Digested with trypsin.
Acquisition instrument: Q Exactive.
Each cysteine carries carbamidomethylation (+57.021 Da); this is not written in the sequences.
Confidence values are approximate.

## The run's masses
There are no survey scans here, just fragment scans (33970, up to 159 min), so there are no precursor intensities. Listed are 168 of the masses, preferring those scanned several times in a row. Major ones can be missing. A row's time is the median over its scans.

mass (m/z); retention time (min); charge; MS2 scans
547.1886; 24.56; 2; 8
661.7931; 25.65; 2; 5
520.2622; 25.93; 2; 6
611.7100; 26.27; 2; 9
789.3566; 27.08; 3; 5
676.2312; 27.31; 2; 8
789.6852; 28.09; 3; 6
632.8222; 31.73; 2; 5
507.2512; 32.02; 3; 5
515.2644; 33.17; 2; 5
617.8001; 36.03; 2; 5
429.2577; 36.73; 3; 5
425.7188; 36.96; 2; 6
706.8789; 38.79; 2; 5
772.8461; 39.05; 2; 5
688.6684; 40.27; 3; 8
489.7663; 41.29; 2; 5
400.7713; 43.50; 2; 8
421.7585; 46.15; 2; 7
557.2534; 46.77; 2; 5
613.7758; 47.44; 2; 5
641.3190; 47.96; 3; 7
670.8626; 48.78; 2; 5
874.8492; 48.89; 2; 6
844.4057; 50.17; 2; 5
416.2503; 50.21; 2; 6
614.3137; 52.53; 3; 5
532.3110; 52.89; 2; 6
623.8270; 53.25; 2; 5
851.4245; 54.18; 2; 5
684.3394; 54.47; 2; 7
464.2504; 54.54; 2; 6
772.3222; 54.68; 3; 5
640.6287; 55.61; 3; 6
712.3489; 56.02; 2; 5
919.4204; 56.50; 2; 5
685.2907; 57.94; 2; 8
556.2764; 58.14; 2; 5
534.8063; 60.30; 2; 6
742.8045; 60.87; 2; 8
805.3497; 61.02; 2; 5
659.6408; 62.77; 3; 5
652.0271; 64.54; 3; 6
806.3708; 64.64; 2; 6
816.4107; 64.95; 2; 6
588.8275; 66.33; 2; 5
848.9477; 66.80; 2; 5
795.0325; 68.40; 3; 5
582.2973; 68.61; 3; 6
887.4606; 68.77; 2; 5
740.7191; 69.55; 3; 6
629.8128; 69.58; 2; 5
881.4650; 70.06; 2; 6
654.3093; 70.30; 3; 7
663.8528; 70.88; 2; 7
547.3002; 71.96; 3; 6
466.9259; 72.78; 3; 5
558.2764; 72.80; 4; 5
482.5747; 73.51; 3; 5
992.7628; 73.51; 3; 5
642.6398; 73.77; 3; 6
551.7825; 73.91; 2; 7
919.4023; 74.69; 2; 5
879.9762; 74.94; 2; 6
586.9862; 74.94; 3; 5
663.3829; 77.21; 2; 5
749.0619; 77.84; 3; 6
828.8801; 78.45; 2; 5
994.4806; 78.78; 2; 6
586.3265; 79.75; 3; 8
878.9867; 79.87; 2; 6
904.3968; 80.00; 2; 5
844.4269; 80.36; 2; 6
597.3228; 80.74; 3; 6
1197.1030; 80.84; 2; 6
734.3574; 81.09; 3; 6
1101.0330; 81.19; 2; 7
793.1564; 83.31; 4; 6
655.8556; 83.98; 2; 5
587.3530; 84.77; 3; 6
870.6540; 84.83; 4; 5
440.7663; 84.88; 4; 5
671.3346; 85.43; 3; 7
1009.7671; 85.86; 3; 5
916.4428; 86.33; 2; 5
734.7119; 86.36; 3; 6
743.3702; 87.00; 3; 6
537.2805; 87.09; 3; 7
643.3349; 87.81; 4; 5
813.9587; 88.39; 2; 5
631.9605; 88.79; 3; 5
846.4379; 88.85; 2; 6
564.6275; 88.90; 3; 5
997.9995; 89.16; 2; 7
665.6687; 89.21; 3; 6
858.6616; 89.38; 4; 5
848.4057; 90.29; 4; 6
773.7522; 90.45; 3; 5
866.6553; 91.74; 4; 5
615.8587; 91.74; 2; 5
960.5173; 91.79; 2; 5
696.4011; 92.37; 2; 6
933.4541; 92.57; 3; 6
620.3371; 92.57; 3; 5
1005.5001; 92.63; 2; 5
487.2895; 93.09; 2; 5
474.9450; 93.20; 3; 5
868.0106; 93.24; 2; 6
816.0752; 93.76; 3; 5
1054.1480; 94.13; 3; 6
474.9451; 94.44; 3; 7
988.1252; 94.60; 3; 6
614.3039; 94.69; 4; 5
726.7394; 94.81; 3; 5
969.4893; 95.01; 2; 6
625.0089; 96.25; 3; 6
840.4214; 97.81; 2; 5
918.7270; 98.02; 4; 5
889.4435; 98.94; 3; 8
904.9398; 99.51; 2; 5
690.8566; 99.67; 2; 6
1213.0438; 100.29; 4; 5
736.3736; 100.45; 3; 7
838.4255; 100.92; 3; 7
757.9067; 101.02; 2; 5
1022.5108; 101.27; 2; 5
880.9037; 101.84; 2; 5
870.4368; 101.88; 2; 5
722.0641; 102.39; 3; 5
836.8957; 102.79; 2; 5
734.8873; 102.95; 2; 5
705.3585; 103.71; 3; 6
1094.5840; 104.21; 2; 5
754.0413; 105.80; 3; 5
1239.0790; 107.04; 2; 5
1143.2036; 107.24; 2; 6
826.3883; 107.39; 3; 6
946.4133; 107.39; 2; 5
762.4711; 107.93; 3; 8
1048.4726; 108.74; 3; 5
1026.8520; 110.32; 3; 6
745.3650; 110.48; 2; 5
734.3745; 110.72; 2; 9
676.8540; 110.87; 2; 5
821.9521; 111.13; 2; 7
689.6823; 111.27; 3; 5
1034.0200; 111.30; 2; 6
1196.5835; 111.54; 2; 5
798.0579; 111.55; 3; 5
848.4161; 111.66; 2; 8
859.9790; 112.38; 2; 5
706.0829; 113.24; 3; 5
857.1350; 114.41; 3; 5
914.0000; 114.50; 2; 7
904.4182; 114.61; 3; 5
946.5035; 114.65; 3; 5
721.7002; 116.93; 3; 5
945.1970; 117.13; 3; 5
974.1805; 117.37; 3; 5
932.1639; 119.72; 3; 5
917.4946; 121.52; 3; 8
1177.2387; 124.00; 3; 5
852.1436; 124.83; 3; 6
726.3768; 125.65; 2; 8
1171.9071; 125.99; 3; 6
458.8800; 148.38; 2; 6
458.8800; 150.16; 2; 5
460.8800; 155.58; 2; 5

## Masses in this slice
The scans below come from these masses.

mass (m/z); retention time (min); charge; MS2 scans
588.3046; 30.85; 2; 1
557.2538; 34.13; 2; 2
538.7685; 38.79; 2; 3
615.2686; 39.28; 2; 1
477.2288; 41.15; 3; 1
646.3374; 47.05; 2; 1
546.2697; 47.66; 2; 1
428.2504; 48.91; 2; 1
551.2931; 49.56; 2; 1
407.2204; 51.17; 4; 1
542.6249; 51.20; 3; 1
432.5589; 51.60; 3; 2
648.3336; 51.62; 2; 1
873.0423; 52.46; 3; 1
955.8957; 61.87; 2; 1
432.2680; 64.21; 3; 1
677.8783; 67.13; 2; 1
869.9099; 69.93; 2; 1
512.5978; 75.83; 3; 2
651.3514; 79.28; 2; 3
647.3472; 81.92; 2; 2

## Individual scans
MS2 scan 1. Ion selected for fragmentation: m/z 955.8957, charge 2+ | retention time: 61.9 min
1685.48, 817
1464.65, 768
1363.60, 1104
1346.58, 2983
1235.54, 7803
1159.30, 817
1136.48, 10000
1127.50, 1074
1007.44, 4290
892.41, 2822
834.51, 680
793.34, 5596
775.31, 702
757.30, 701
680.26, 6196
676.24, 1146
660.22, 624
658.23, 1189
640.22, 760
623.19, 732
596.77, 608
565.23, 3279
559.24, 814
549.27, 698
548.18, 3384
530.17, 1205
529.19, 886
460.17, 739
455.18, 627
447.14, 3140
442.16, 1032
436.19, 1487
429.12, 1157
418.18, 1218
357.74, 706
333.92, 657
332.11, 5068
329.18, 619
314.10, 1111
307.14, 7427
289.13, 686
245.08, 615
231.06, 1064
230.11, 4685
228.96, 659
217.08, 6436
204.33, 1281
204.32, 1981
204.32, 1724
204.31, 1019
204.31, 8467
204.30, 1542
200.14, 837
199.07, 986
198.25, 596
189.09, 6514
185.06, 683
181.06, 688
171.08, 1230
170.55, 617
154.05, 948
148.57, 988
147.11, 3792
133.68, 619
Explained peaks: y1+ +K 147.11; y2+ +C 307.14; y3+ +E 436.19; y4+ +E 565.23; y5+ +D 680.26; y6+ +L 793.34; y7+ +V 892.41; y8+ +D 1007.44; y9+ +E 1136.48; y10+ +V 1235.54; y11+ +Q 1363.60; y12+ +T 1464.65; b2+ +SE 217.08; b3+ +D 332.11; b4+ +D 447.14; b5+ +T 548.18; b6+ +Q 676.24; b7+ +V 775.31; y2-H2O+ 289.13; y3-H2O+ 418.18; b2-H2O+ 199.07; b3-H2O+ 314.10; b4-H2O+ 429.12; b5-H2O+ 530.17; b6-H2O+ 658.23; b7-H2O+ 757.30; a2+ 189.09; internal TQ 230.11; internal DD 231.06; internal ED 245.08; internal TQV 329.18; internal DDTQ 460.17
First choice: SEDDTQVEDVLDEECK
Confidence: 0.99

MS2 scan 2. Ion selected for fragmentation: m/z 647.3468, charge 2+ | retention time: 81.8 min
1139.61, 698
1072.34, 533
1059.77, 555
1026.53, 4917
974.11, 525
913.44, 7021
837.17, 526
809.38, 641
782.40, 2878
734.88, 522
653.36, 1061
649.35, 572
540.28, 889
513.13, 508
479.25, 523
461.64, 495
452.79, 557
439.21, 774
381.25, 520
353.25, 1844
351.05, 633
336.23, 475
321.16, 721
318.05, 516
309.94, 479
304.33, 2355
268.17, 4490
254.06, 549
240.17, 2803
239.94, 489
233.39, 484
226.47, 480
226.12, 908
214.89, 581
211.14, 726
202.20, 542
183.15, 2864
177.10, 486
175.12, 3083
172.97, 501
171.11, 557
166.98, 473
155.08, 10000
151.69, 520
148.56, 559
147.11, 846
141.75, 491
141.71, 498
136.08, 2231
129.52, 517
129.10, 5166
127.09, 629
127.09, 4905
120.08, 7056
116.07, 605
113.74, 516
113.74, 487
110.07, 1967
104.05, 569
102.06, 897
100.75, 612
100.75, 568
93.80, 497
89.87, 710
Explained peaks: y1+ +R 175.12; y4+ +TTY 540.28; y5+ +L 653.36; y6+ +E 782.40; y7+ +M 913.44; y8+ +L 1026.53; y9+ +I 1139.61; b2+ +GP 155.08; b3+ +I 268.17; b4+ +L 381.25; y2-NH3+ 321.16; a2+ 127.09; a3+ 240.17; a4+ 353.25; internal PI-CO 183.15; internal PI 211.14; imm(E) 102.06; imm(M) 104.05; imm(Y) 136.08
First choice: GPILMELTTYR
Confidence: 0.99

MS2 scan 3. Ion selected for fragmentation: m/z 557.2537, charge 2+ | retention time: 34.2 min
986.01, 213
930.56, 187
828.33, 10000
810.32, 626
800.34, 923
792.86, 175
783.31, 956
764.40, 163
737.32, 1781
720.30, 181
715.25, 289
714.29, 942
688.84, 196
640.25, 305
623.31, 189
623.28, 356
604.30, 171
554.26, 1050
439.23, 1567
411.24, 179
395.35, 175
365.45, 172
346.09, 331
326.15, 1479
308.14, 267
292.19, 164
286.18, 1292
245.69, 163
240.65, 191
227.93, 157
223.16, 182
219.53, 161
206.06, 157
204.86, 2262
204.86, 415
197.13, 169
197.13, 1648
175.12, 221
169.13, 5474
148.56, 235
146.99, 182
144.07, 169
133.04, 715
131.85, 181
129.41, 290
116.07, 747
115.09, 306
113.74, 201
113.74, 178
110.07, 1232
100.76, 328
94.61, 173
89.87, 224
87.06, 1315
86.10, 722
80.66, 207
Explained peaks: y3+ +PVA 286.18; b3+ +TSH 326.15; b4+ +I 439.23; b5+ +D 554.26; b6+ +C 714.29; b7+ +N 828.33; b3-H2O+ 308.14; b7-H2O+ 810.32; a4+ 411.24; a7+ 800.34; internal PV-CO 169.13; internal PV 197.13; imm(L/I) 86.10; imm(N) 87.06; imm(H) 110.07; imm(C(cam)) 133.04
First choice: TSHIDCNPVA
Confidence: 0.99

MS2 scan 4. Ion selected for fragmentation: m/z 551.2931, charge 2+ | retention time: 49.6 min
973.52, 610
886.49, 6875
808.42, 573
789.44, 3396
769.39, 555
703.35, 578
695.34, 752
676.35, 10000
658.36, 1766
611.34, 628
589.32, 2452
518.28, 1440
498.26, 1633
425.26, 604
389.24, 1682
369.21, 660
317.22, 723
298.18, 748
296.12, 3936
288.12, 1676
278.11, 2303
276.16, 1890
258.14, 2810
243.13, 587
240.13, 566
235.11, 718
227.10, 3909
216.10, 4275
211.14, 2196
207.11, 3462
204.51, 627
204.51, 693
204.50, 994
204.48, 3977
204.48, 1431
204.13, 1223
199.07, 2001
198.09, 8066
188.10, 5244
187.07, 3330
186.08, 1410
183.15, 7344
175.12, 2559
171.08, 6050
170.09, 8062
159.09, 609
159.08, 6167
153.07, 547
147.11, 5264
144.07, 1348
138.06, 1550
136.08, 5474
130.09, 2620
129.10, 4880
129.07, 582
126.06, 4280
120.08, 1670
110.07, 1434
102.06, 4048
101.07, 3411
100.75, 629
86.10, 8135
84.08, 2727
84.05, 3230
Explained peaks: y1+ +K 147.11; y2+ +E 276.16; y3+ +L 389.24; y4+ +E 518.28; y5+ +A 589.32; y6+ +S 676.35; y7+ +L 789.44; y8+ +P 886.49; y9+ +S 973.52; b2+ +QS 216.10; y1-H2O+ 129.10; y1-NH3+ 130.09; y2-H2O+ 258.14; b2-H2O+ 198.09; b2-NH3+ 199.07; b3-NH3+ 296.12; b7-H2O+ 695.34; b8-H2O+ 808.42; a1+ 101.07; a2+ 188.10; internal SA 159.08; internal PL-CO 183.15; internal PL 211.14; internal EL 243.13; internal SAE 288.12; internal SPL 298.18; internal PLSA 369.21; internal PLSAE 498.26; internal PLSAEL 611.34; imm(E-H2O) 84.05; imm(K-NH3) 84.08; imm(L/I) 86.10; imm(E) 102.06
First choice: QSPLSAELEK
Confidence: 0.99

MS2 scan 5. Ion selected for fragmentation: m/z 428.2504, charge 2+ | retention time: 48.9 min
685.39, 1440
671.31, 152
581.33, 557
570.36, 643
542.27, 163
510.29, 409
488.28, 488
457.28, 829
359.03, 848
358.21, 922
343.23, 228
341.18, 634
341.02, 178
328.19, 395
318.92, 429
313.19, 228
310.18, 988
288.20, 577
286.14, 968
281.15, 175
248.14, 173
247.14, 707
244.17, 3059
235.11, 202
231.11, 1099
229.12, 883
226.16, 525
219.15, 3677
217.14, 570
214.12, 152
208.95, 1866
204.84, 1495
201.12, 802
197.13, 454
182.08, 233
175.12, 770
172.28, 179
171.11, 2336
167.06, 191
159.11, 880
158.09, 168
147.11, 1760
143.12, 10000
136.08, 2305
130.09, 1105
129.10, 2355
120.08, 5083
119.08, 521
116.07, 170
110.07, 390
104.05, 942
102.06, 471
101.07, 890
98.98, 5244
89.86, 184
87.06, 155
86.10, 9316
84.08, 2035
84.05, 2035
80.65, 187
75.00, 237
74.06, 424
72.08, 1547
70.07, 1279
Explained peaks: y1+ +K 147.11; y2+ +P 244.17; y3+ +N 358.21; y4+ +V 457.28; y5+ +L 570.36; y6+ +D 685.39; b2+ +GL 171.11; b3+ +D 286.14; y1-H2O+ 129.10; y1-NH3+ 130.09; y2-H2O+ 226.16; y3-NH3+ 341.18; a2+ 143.12; internal LD-CO 201.12; internal VN 214.12; internal LD 229.12; internal DLV 328.19; imm(P) 70.07; imm(V) 72.08; imm(K-NH3) 84.08; imm(L/I) 86.10; imm(N) 87.06
First choice: GLDLVNPK
Confidence: 0.99

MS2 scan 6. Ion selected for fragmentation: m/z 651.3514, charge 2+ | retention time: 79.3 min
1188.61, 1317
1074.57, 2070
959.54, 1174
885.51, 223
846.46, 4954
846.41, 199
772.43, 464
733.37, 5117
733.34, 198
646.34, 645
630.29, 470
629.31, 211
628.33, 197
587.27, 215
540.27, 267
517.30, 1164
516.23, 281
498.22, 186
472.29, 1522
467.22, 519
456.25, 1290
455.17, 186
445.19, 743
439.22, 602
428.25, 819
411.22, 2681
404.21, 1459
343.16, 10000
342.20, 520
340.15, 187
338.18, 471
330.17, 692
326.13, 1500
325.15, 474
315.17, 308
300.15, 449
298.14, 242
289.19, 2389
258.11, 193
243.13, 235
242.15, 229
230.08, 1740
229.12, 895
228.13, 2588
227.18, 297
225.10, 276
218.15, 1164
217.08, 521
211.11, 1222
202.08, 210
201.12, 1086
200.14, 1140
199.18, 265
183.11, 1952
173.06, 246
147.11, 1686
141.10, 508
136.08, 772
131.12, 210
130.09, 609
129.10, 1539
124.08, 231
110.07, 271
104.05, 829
Explained peaks: y1+ +K 147.11; y2+ +A 218.15; y3+ +A 289.19; y4+ +D 404.21; y5+ +L 517.30; y6+ +E 646.34; y7+ +S 733.37; y8+ +L 846.46; y9+ +L 959.54; y10+ +D 1074.57; y11+ +N 1188.61; b2+ +IN 228.13; b3+ +D 343.16; b4+ +L 456.25; y1-H2O+ 129.10; y1-NH3+ 130.09; y2-NH3+ 201.12; y6-H2O+ 628.33; y6-NH3+ 629.31; b2-NH3+ 211.11; b3-H2O+ 325.15; b3-NH3+ 326.13; b4-NH3+ 439.22; a2+ 200.14; a3+ 315.17; a4+ 428.25; internal LL-CO 199.18; internal ND-CO 202.08; internal SE 217.08; internal LL 227.18; internal DL 229.12; internal ND 230.08; internal EL 243.13; internal DAA 258.11; internal LDA 300.15; internal LSE 330.17; internal DLL 342.20; internal SELD 445.19
First choice: INDLLSELDAAK
Confidence: 0.99

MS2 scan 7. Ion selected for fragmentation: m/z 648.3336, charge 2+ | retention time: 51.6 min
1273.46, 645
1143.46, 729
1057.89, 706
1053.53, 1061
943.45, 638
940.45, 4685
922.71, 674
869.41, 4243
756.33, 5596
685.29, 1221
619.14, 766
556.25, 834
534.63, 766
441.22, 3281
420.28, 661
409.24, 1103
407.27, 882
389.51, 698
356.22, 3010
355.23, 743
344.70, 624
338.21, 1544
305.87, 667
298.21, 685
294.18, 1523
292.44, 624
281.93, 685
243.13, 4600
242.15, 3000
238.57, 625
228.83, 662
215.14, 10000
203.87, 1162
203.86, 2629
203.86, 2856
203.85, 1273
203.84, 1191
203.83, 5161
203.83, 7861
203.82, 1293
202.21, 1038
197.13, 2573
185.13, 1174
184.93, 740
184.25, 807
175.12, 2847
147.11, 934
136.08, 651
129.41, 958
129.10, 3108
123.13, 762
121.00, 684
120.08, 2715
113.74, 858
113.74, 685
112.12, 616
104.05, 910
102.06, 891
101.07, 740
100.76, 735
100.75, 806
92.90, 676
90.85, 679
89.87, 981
Explained peaks: y1+ +R 175.12; y3+ +HE 441.22; y4+ +D 556.25; y5+ +E 685.29; y6+ +A 756.33; y7+ +L 869.41; y8+ +A 940.45; y9+ +L 1053.53; b2+ +EI 243.13; b3+ +L 356.22; b3-H2O+ 338.21; b4-H2O+ 409.24; a1+ 102.06; a2+ 215.14; internal LA 185.13; internal ILA 298.21
First choice: EILALAEDHER
Confidence: 0.99

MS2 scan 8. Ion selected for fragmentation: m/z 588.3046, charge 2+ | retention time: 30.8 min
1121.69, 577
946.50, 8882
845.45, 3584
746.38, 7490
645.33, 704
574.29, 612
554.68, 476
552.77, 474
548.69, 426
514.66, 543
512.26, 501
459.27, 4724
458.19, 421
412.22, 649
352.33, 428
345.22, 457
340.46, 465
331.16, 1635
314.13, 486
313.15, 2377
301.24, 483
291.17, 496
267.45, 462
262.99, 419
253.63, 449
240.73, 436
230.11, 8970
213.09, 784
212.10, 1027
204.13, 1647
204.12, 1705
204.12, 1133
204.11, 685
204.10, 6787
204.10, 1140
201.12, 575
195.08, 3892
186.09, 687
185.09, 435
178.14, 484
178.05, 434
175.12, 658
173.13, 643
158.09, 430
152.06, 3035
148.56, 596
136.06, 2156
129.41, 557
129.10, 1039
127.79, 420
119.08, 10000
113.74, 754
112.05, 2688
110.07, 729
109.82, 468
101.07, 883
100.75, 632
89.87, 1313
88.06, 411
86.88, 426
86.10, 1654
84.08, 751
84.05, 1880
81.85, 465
Explained peaks: y1+ +R 175.12; y3+ +GI 345.22; y4+ +N 459.27; y5+ +D 574.29; y6+ +A 645.33; y7+ +T 746.38; y8+ +V 845.45; y9+ +T 946.50; b2+ +TQ 230.11; b3+ +T 331.16; y1-NH3+ 158.09; b2-H2O+ 212.10; b2-NH3+ 213.09; b3-H2O+ 313.15; b3-NH3+ 314.13; b4-H2O+ 412.22; internal TV-CO 173.13; internal TV 201.12; imm(Q-NH3) 84.05; imm(L/I) 86.10; imm(Q) 101.07
First choice: TQTVTADNGIR
Confidence: 0.99

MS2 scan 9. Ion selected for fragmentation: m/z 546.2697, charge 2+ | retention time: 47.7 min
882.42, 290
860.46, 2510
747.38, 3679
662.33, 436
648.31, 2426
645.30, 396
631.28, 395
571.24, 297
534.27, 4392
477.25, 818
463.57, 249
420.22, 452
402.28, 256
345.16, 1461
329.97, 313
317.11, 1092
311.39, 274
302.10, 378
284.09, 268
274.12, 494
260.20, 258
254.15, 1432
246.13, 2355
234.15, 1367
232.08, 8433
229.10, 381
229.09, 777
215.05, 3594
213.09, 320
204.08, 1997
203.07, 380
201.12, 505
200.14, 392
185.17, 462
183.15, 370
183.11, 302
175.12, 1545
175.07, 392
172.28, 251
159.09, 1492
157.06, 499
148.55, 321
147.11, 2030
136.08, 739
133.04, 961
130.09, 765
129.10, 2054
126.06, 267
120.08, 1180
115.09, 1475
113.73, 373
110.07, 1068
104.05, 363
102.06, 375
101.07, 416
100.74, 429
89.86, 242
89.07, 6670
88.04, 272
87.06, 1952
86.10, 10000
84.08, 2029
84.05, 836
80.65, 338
Explained peaks: y1+ +K 147.11; y2+ +S 234.15; y3+ +W 420.22; y4+ +G 477.25; y5+ +G 534.27; y6+ +N 648.31; y7+ +V 747.38; y8+ +I 860.46; b2+ +AC 232.08; b3+ +I 345.16; y1-H2O+ 129.10; y1-NH3+ 130.09; y6-NH3+ 631.28; a2+ 204.08; internal NGG 229.09; internal CI-CO 246.13; internal CI 274.12; imm(K-NH3) 84.08; imm(L/I) 86.10; imm(N) 87.06; imm(C(cam)) 133.04; imm(W) 159.09
First choice: ACIVNGGWSK
Confidence: 0.99

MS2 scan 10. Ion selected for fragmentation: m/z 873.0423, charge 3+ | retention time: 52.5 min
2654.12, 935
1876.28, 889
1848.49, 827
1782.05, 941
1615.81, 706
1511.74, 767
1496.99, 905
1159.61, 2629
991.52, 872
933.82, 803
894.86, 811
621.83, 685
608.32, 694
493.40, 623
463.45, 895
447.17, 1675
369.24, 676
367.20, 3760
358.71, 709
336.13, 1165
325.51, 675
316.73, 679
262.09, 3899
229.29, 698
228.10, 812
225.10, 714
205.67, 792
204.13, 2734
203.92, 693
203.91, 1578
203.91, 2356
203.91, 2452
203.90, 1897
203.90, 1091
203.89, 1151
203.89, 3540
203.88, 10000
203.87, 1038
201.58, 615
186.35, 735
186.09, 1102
Explained peaks: y2+ +GK 204.13; y3+ +Y 367.20; b2+ +TC 262.09; b4+ +GQ 447.17
First choice: TCGQICAQTPYSHCDGEVSVYGK
Confidence: 0.60

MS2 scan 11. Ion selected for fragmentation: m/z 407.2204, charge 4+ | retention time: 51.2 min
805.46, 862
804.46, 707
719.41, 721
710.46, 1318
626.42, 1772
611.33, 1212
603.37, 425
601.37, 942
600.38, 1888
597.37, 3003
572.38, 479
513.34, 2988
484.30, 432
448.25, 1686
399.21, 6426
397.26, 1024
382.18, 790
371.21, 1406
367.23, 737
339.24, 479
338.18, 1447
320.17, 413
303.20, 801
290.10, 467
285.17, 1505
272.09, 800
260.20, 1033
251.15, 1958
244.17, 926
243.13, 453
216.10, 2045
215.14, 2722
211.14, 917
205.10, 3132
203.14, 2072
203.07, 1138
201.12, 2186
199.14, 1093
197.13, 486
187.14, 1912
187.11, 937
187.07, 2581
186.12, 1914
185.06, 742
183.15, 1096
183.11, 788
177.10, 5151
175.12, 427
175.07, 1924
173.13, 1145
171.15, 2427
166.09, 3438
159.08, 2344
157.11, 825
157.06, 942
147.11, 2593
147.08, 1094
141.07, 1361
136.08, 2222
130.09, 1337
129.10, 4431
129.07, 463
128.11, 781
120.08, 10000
Explained peaks: y1+ +K 147.11; y2+ +L 260.20; y3+ +H 397.26; y5+ +SI 597.37; y6+ +I 710.46; b2+ +RQ 285.17; b3+ +N 399.21; y1-H2O+ 129.10; y1-NH3+ 130.09; b3-NH3+ 382.18; a3+ 371.21; internal DSS-H2O 272.09; internal DSS 290.10; internal SIH-H2O 320.17; internal SIH 338.18
First choice: RQNLDSSDISIHLK
Confidence: 0.99

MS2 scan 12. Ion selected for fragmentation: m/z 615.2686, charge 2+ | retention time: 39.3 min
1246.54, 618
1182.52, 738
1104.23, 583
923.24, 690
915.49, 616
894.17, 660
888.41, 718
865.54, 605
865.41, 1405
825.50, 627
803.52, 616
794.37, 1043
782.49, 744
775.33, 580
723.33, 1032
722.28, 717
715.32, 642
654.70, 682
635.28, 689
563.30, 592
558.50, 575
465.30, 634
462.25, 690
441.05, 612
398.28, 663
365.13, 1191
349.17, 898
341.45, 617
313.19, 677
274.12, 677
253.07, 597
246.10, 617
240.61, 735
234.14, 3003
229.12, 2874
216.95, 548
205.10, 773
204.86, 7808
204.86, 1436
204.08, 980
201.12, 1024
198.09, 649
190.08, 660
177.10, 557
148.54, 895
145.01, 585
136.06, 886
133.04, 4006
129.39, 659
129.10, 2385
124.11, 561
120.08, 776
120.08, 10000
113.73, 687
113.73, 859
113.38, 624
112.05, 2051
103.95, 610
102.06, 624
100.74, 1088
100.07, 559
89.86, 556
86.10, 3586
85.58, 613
Explained peaks: y2+ +SK 234.14; y3+ +D 349.17; y4+ +I 462.25; y5+ +T 563.30; y6+ +C 723.33; y7+ +A 794.37; y8+ +A 865.41; b2+ +FG 205.10; b3+ +C 365.13; y1-H2O+ 129.10; a2+ 177.10; imm(L/I) 86.10; imm(F) 120.08; imm(C(cam)) 133.04
First choice: FGCAACTIDSK
Confidence: 0.99

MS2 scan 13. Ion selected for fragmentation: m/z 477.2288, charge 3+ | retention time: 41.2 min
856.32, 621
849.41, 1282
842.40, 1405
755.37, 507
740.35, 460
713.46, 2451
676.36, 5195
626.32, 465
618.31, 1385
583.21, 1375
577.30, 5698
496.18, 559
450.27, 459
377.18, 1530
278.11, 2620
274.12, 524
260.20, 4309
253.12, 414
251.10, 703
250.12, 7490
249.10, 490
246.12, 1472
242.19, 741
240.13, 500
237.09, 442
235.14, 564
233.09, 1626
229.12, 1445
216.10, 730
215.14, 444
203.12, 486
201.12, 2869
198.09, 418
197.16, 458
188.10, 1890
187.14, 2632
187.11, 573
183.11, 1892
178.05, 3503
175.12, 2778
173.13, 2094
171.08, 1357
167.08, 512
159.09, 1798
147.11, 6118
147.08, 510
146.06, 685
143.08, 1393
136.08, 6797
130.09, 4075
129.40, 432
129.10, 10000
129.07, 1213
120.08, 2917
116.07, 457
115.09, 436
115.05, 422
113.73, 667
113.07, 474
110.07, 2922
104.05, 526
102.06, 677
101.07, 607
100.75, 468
Explained peaks: y1+ +K 147.11; y2+ +L 260.20; y5+ +DQD 618.31; y6+ +H 755.37; y7+ +S 842.40; b2+ +NT 216.10; y1-H2O+ 129.10; y1-NH3+ 130.09; y2-H2O+ 242.19; b2-H2O+ 198.09; a2+ 188.10; internal HDQD 496.18; imm(Q) 101.07; imm(H) 110.07; imm(W) 159.09
First choice: NTVSWSHDQDLK
Confidence: 0.95

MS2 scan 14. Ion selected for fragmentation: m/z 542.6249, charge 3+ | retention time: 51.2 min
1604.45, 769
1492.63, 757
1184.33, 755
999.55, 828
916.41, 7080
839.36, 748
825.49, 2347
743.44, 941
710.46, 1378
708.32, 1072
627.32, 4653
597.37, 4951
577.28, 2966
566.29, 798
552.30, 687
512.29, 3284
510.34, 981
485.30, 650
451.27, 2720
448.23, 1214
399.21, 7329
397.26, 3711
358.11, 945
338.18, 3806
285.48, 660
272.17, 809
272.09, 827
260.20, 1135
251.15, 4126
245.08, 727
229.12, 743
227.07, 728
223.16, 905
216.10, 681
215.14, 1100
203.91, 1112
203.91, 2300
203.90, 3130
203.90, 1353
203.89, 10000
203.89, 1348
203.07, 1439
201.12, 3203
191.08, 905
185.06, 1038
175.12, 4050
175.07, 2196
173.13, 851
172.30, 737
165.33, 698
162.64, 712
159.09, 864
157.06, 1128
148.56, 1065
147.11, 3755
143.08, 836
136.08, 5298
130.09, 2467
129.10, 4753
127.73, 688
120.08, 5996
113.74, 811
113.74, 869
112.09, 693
Same neutral mass as scan 11, in a different charge state and at about the same time. The peaks in common include scan 11's b3+, y1+, y2+, y3+, y5+ and y6+.
Explained peaks: y1+ +K 147.11; y2+ +L 260.20; y3+ +H 397.26; y4+ +I 510.34; y5+ +S 597.37; y6+ +I 710.46; y7+ +D 825.49; y9+ +SS 999.55; b3+ +RQN 399.21; b4+ +L 512.29; b5+ +D 627.32; b8+ +SSD 916.41; y1-H2O+ 129.10; y1-NH3+ 130.09; internal SIH 338.18; internal ISIH 451.27; imm(R-NH3) 112.09
First choice: RQNLDSSDISIHLK
Confidence: 0.99

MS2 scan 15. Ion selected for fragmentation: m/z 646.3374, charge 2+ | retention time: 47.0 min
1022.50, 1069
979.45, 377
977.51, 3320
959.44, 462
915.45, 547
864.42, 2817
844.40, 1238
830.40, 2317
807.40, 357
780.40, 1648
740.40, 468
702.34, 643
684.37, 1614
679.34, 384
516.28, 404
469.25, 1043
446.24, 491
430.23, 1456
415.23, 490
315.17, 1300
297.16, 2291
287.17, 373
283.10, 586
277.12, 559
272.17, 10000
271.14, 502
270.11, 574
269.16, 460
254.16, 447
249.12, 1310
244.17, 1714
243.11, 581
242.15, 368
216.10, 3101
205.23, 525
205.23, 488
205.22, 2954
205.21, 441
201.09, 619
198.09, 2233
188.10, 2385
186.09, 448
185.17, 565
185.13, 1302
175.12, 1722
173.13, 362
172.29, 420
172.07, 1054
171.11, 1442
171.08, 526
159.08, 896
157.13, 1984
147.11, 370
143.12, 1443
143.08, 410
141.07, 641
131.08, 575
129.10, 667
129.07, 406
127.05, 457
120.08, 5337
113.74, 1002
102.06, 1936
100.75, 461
Explained peaks: y1+ +K 147.11; y2+ +P 244.17; y4+ +GN 415.23; y5+ +T 516.28; y6+ +Y 679.34; y7+ +Q 807.40; y8+ +G 864.42; y9+ +L 977.51; b2+ +NT 216.10; b3+ +V 315.17; y1-H2O+ 129.10; b2-H2O+ 198.09; b3-H2O+ 297.16; a2+ 188.10; a3+ 287.17
First choice: NTVLGQYTGNPK
Confidence: 0.99

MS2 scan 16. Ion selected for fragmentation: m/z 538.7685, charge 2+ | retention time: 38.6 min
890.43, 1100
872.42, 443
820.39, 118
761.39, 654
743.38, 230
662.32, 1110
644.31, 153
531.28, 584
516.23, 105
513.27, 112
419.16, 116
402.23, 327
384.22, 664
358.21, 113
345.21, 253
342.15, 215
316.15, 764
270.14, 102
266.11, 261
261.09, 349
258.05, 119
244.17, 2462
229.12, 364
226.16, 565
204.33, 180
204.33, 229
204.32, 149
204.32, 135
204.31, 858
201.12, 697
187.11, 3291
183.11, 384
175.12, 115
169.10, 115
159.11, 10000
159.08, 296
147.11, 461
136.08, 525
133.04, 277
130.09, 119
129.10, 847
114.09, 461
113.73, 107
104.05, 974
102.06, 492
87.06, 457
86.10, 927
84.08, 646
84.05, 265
Explained peaks: y1+ +K 147.11; y2+ +P 244.17; y3+ +T 345.21; y4+ +G 402.23; y5+ +E 531.28; y6+ +M 662.32; y7+ +V 761.39; y8+ +E 890.43; b2+ +SV 187.11; b3+ +E 316.15; y1-H2O+ 129.10; y1-NH3+ 130.09; y2-H2O+ 226.16; y4-H2O+ 384.22; y5-H2O+ 513.27; y6-H2O+ 644.31; y7-H2O+ 743.38; y8-H2O+ 872.42; b2-H2O+ 169.10; a2+ 159.11; internal GT 159.08; internal VE-CO 201.12; internal VE 229.12; internal ME 261.09; internal MEGT 419.16; imm(E-H2O) 84.05; imm(K-NH3) 84.08; imm(E) 102.06; imm(M) 104.05
First choice: SVEVMEGTPK
Confidence: 0.99

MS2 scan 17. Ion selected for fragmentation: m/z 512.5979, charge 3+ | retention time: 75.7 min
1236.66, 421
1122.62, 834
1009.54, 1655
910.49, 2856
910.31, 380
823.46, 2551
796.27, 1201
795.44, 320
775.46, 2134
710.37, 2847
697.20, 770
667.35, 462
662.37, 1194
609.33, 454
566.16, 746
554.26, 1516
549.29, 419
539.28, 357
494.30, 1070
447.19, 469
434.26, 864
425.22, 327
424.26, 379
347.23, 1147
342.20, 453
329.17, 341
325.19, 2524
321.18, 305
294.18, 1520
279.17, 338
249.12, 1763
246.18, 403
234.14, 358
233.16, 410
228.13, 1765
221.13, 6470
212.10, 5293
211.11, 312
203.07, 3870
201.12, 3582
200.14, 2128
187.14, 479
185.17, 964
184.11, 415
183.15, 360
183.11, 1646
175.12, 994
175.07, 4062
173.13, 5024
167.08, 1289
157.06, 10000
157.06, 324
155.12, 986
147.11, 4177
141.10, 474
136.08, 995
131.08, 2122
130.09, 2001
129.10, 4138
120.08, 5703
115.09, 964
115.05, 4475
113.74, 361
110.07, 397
Explained peaks: y1+ +K 147.11; y2+ +F 294.18; y3+ +M 425.22; y4+ +E 554.26; y5+ +I 667.35; y6+ +K 795.44; y8+ +VD 1009.54; y9+ +L 1122.62; y10+ +N 1236.66; b2+ +SD 203.07; y1-H2O+ 129.10; y1-NH3+ 130.09; a2+ 175.07; internal PNL 325.19; internal PNLV 424.26; internal PNLVD 539.28; imm(F) 120.08
First choice: SDPNLVDKIEMFK
Confidence: 0.99

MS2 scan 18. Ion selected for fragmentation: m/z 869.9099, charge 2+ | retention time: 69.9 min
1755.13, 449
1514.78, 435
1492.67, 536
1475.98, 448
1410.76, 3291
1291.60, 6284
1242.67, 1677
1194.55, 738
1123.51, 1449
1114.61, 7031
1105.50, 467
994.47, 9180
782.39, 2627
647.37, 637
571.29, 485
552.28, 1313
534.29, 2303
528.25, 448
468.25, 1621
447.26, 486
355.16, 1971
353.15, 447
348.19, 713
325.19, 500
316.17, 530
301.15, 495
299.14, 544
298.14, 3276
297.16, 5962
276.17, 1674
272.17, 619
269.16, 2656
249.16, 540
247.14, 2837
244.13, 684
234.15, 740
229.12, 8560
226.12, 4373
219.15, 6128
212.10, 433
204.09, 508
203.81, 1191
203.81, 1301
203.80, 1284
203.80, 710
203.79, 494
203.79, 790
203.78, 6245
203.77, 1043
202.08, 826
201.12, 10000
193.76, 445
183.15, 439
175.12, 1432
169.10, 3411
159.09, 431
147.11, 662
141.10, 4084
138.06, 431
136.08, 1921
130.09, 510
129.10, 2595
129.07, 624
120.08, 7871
Explained peaks: y1+ +R 175.12; y2+ +T 276.17; y4+ +FE 552.28; y6+ +MV 782.39; y8+ +PD 994.47; y9+ +Q[Deamidated] 1123.51; y10+ +A 1194.55; y11+ +P 1291.60; y13+ +SN 1492.67; b2+ +FV 247.14; y9-H2O+ 1105.50; b3-H2O+ 316.17; b5-NH3+ 528.25; a2+ 219.15; internal PAQ[Deamidated] 298.14; internal SNP 299.14; internal VSN 301.15; imm(F) 120.08
First choice: FVSNPAQ[Deamidated]PDMVFETR
Confidence: 0.99

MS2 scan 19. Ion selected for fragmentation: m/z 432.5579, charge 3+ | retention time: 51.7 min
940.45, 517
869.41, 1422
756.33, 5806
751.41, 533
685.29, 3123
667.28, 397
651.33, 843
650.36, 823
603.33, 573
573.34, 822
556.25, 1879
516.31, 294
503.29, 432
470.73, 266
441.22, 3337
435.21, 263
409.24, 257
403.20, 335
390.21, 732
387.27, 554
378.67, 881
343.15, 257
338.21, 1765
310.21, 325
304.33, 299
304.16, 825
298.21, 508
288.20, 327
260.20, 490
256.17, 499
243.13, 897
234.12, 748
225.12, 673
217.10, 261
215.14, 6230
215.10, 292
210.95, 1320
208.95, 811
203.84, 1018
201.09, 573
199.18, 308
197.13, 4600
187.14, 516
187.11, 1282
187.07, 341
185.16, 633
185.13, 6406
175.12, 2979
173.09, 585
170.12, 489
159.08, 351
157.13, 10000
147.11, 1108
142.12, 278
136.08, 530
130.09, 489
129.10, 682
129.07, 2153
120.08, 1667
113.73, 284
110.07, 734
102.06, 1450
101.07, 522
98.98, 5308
The same neutral mass as scan 7, in a different charge state and at about the same time. The peaks in common include that scan's b2+, y1+, y3+, y4+, y5+, y6+, y7+ and y8+.
Explained peaks: y1+ +R 175.12; y2+ +E 304.16; y3+ +H 441.22; y4+ +D 556.25; y5+ +E 685.29; y5++ 343.15; y6+ +A 756.33; y6++ 378.67; y7+ +L 869.41; y7++ 435.21; y8+ +A 940.45; y8++ 470.73; b2+ +EI 243.13; y5-H2O+ 667.28; b2-H2O+ 225.12; b3-H2O+ 338.21; b4-H2O+ 409.24; a1+ 102.06; a2+ 215.14; internal ALA 256.17; internal ILA 298.21; imm(H) 110.07
First choice: EILALAEDHER
Confidence: 0.99

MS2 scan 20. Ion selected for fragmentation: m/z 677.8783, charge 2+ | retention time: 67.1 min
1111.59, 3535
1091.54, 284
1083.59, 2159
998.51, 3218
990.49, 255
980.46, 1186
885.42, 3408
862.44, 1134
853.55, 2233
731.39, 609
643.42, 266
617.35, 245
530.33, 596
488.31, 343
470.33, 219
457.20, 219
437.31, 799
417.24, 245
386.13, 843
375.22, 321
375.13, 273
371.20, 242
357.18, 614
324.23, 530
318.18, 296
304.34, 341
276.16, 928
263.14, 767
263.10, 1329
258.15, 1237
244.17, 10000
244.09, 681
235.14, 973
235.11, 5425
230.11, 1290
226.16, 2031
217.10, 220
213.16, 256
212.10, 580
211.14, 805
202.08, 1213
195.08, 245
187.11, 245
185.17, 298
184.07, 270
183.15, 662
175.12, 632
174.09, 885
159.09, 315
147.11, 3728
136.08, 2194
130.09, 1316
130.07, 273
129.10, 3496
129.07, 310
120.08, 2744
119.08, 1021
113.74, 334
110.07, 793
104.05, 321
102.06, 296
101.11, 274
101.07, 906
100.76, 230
Explained peaks: y1+ +K 147.11; y2+ +P 244.17; y4+ +LI 470.33; b3+ +VRD 371.20; b7+ 885.42; b8+ +L 998.51; b9+ +I 1111.59; y1-H2O+ 129.10; y1-NH3+ 130.09; y2-H2O+ 226.16; a9+ 1083.59; internal LIP 324.23; imm(K) 101.11; imm(W) 159.09
First choice: VRDWNVDLIPK
Confidence: 0.98

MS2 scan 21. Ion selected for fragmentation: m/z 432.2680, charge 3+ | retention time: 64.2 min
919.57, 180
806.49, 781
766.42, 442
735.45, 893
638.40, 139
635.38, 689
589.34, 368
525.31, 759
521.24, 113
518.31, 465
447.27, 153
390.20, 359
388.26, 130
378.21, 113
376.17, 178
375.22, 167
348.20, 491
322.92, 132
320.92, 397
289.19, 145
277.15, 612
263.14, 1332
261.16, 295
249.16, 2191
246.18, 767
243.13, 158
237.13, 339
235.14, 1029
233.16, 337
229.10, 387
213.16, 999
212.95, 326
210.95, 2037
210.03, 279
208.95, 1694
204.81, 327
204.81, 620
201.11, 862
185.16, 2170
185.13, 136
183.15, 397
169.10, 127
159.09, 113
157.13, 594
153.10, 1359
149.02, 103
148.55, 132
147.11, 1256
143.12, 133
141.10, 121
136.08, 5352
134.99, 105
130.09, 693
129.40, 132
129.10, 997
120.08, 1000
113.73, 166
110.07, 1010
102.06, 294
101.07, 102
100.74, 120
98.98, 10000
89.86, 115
Explained peaks: y1+ +K 147.11; y3+ +AA 289.19; y4+ +V 388.26; y5+ +H 525.31; y6+ +L 638.40; y7+ +P 735.45; y8+ +A 806.49; y9+ +I 919.57; b2+ +IY 277.15; y1-H2O+ 129.10; y1-NH3+ 130.09; a2+ 249.16; internal PLH 348.20; internal PLHV 447.27; internal PLHVA 518.31; internal PLHVAA 589.34; imm(H) 110.07; imm(Y) 136.08
First choice: IYVIAPLHVAAK
Confidence: 0.99

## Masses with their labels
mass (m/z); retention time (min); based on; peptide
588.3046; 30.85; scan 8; TQTVTADNGIR
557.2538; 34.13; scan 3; TSHIDCNPVA
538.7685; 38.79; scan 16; SVEVMEGTPK
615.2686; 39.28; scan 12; FGCAACTIDSK
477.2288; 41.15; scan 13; NTVSWSHDQDLK
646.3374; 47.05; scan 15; NTVLGQYTGNPK
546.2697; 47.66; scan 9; ACIVNGGWSK
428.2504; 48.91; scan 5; GLDLVNPK
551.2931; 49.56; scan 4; QSPLSAELEK
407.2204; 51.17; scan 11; RQNLDSSDISIHLK
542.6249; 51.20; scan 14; RQNLDSSDISIHLK
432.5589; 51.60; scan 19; EILALAEDHER
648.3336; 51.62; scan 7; EILALAEDHER
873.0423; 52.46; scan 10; TCGQICAQTPYSHCDGEVSVYGK (uncertain)
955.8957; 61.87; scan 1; SEDDTQVEDVLDEECK
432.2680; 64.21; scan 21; IYVIAPLHVAAK
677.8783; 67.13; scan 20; VRDWNVDLIPK
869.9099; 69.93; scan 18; FVSNPAQ[Deamidated]PDMVFETR
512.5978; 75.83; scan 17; SDPNLVDKIEMFK
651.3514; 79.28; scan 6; INDLLSELDAAK
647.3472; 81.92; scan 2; GPILMELTTYR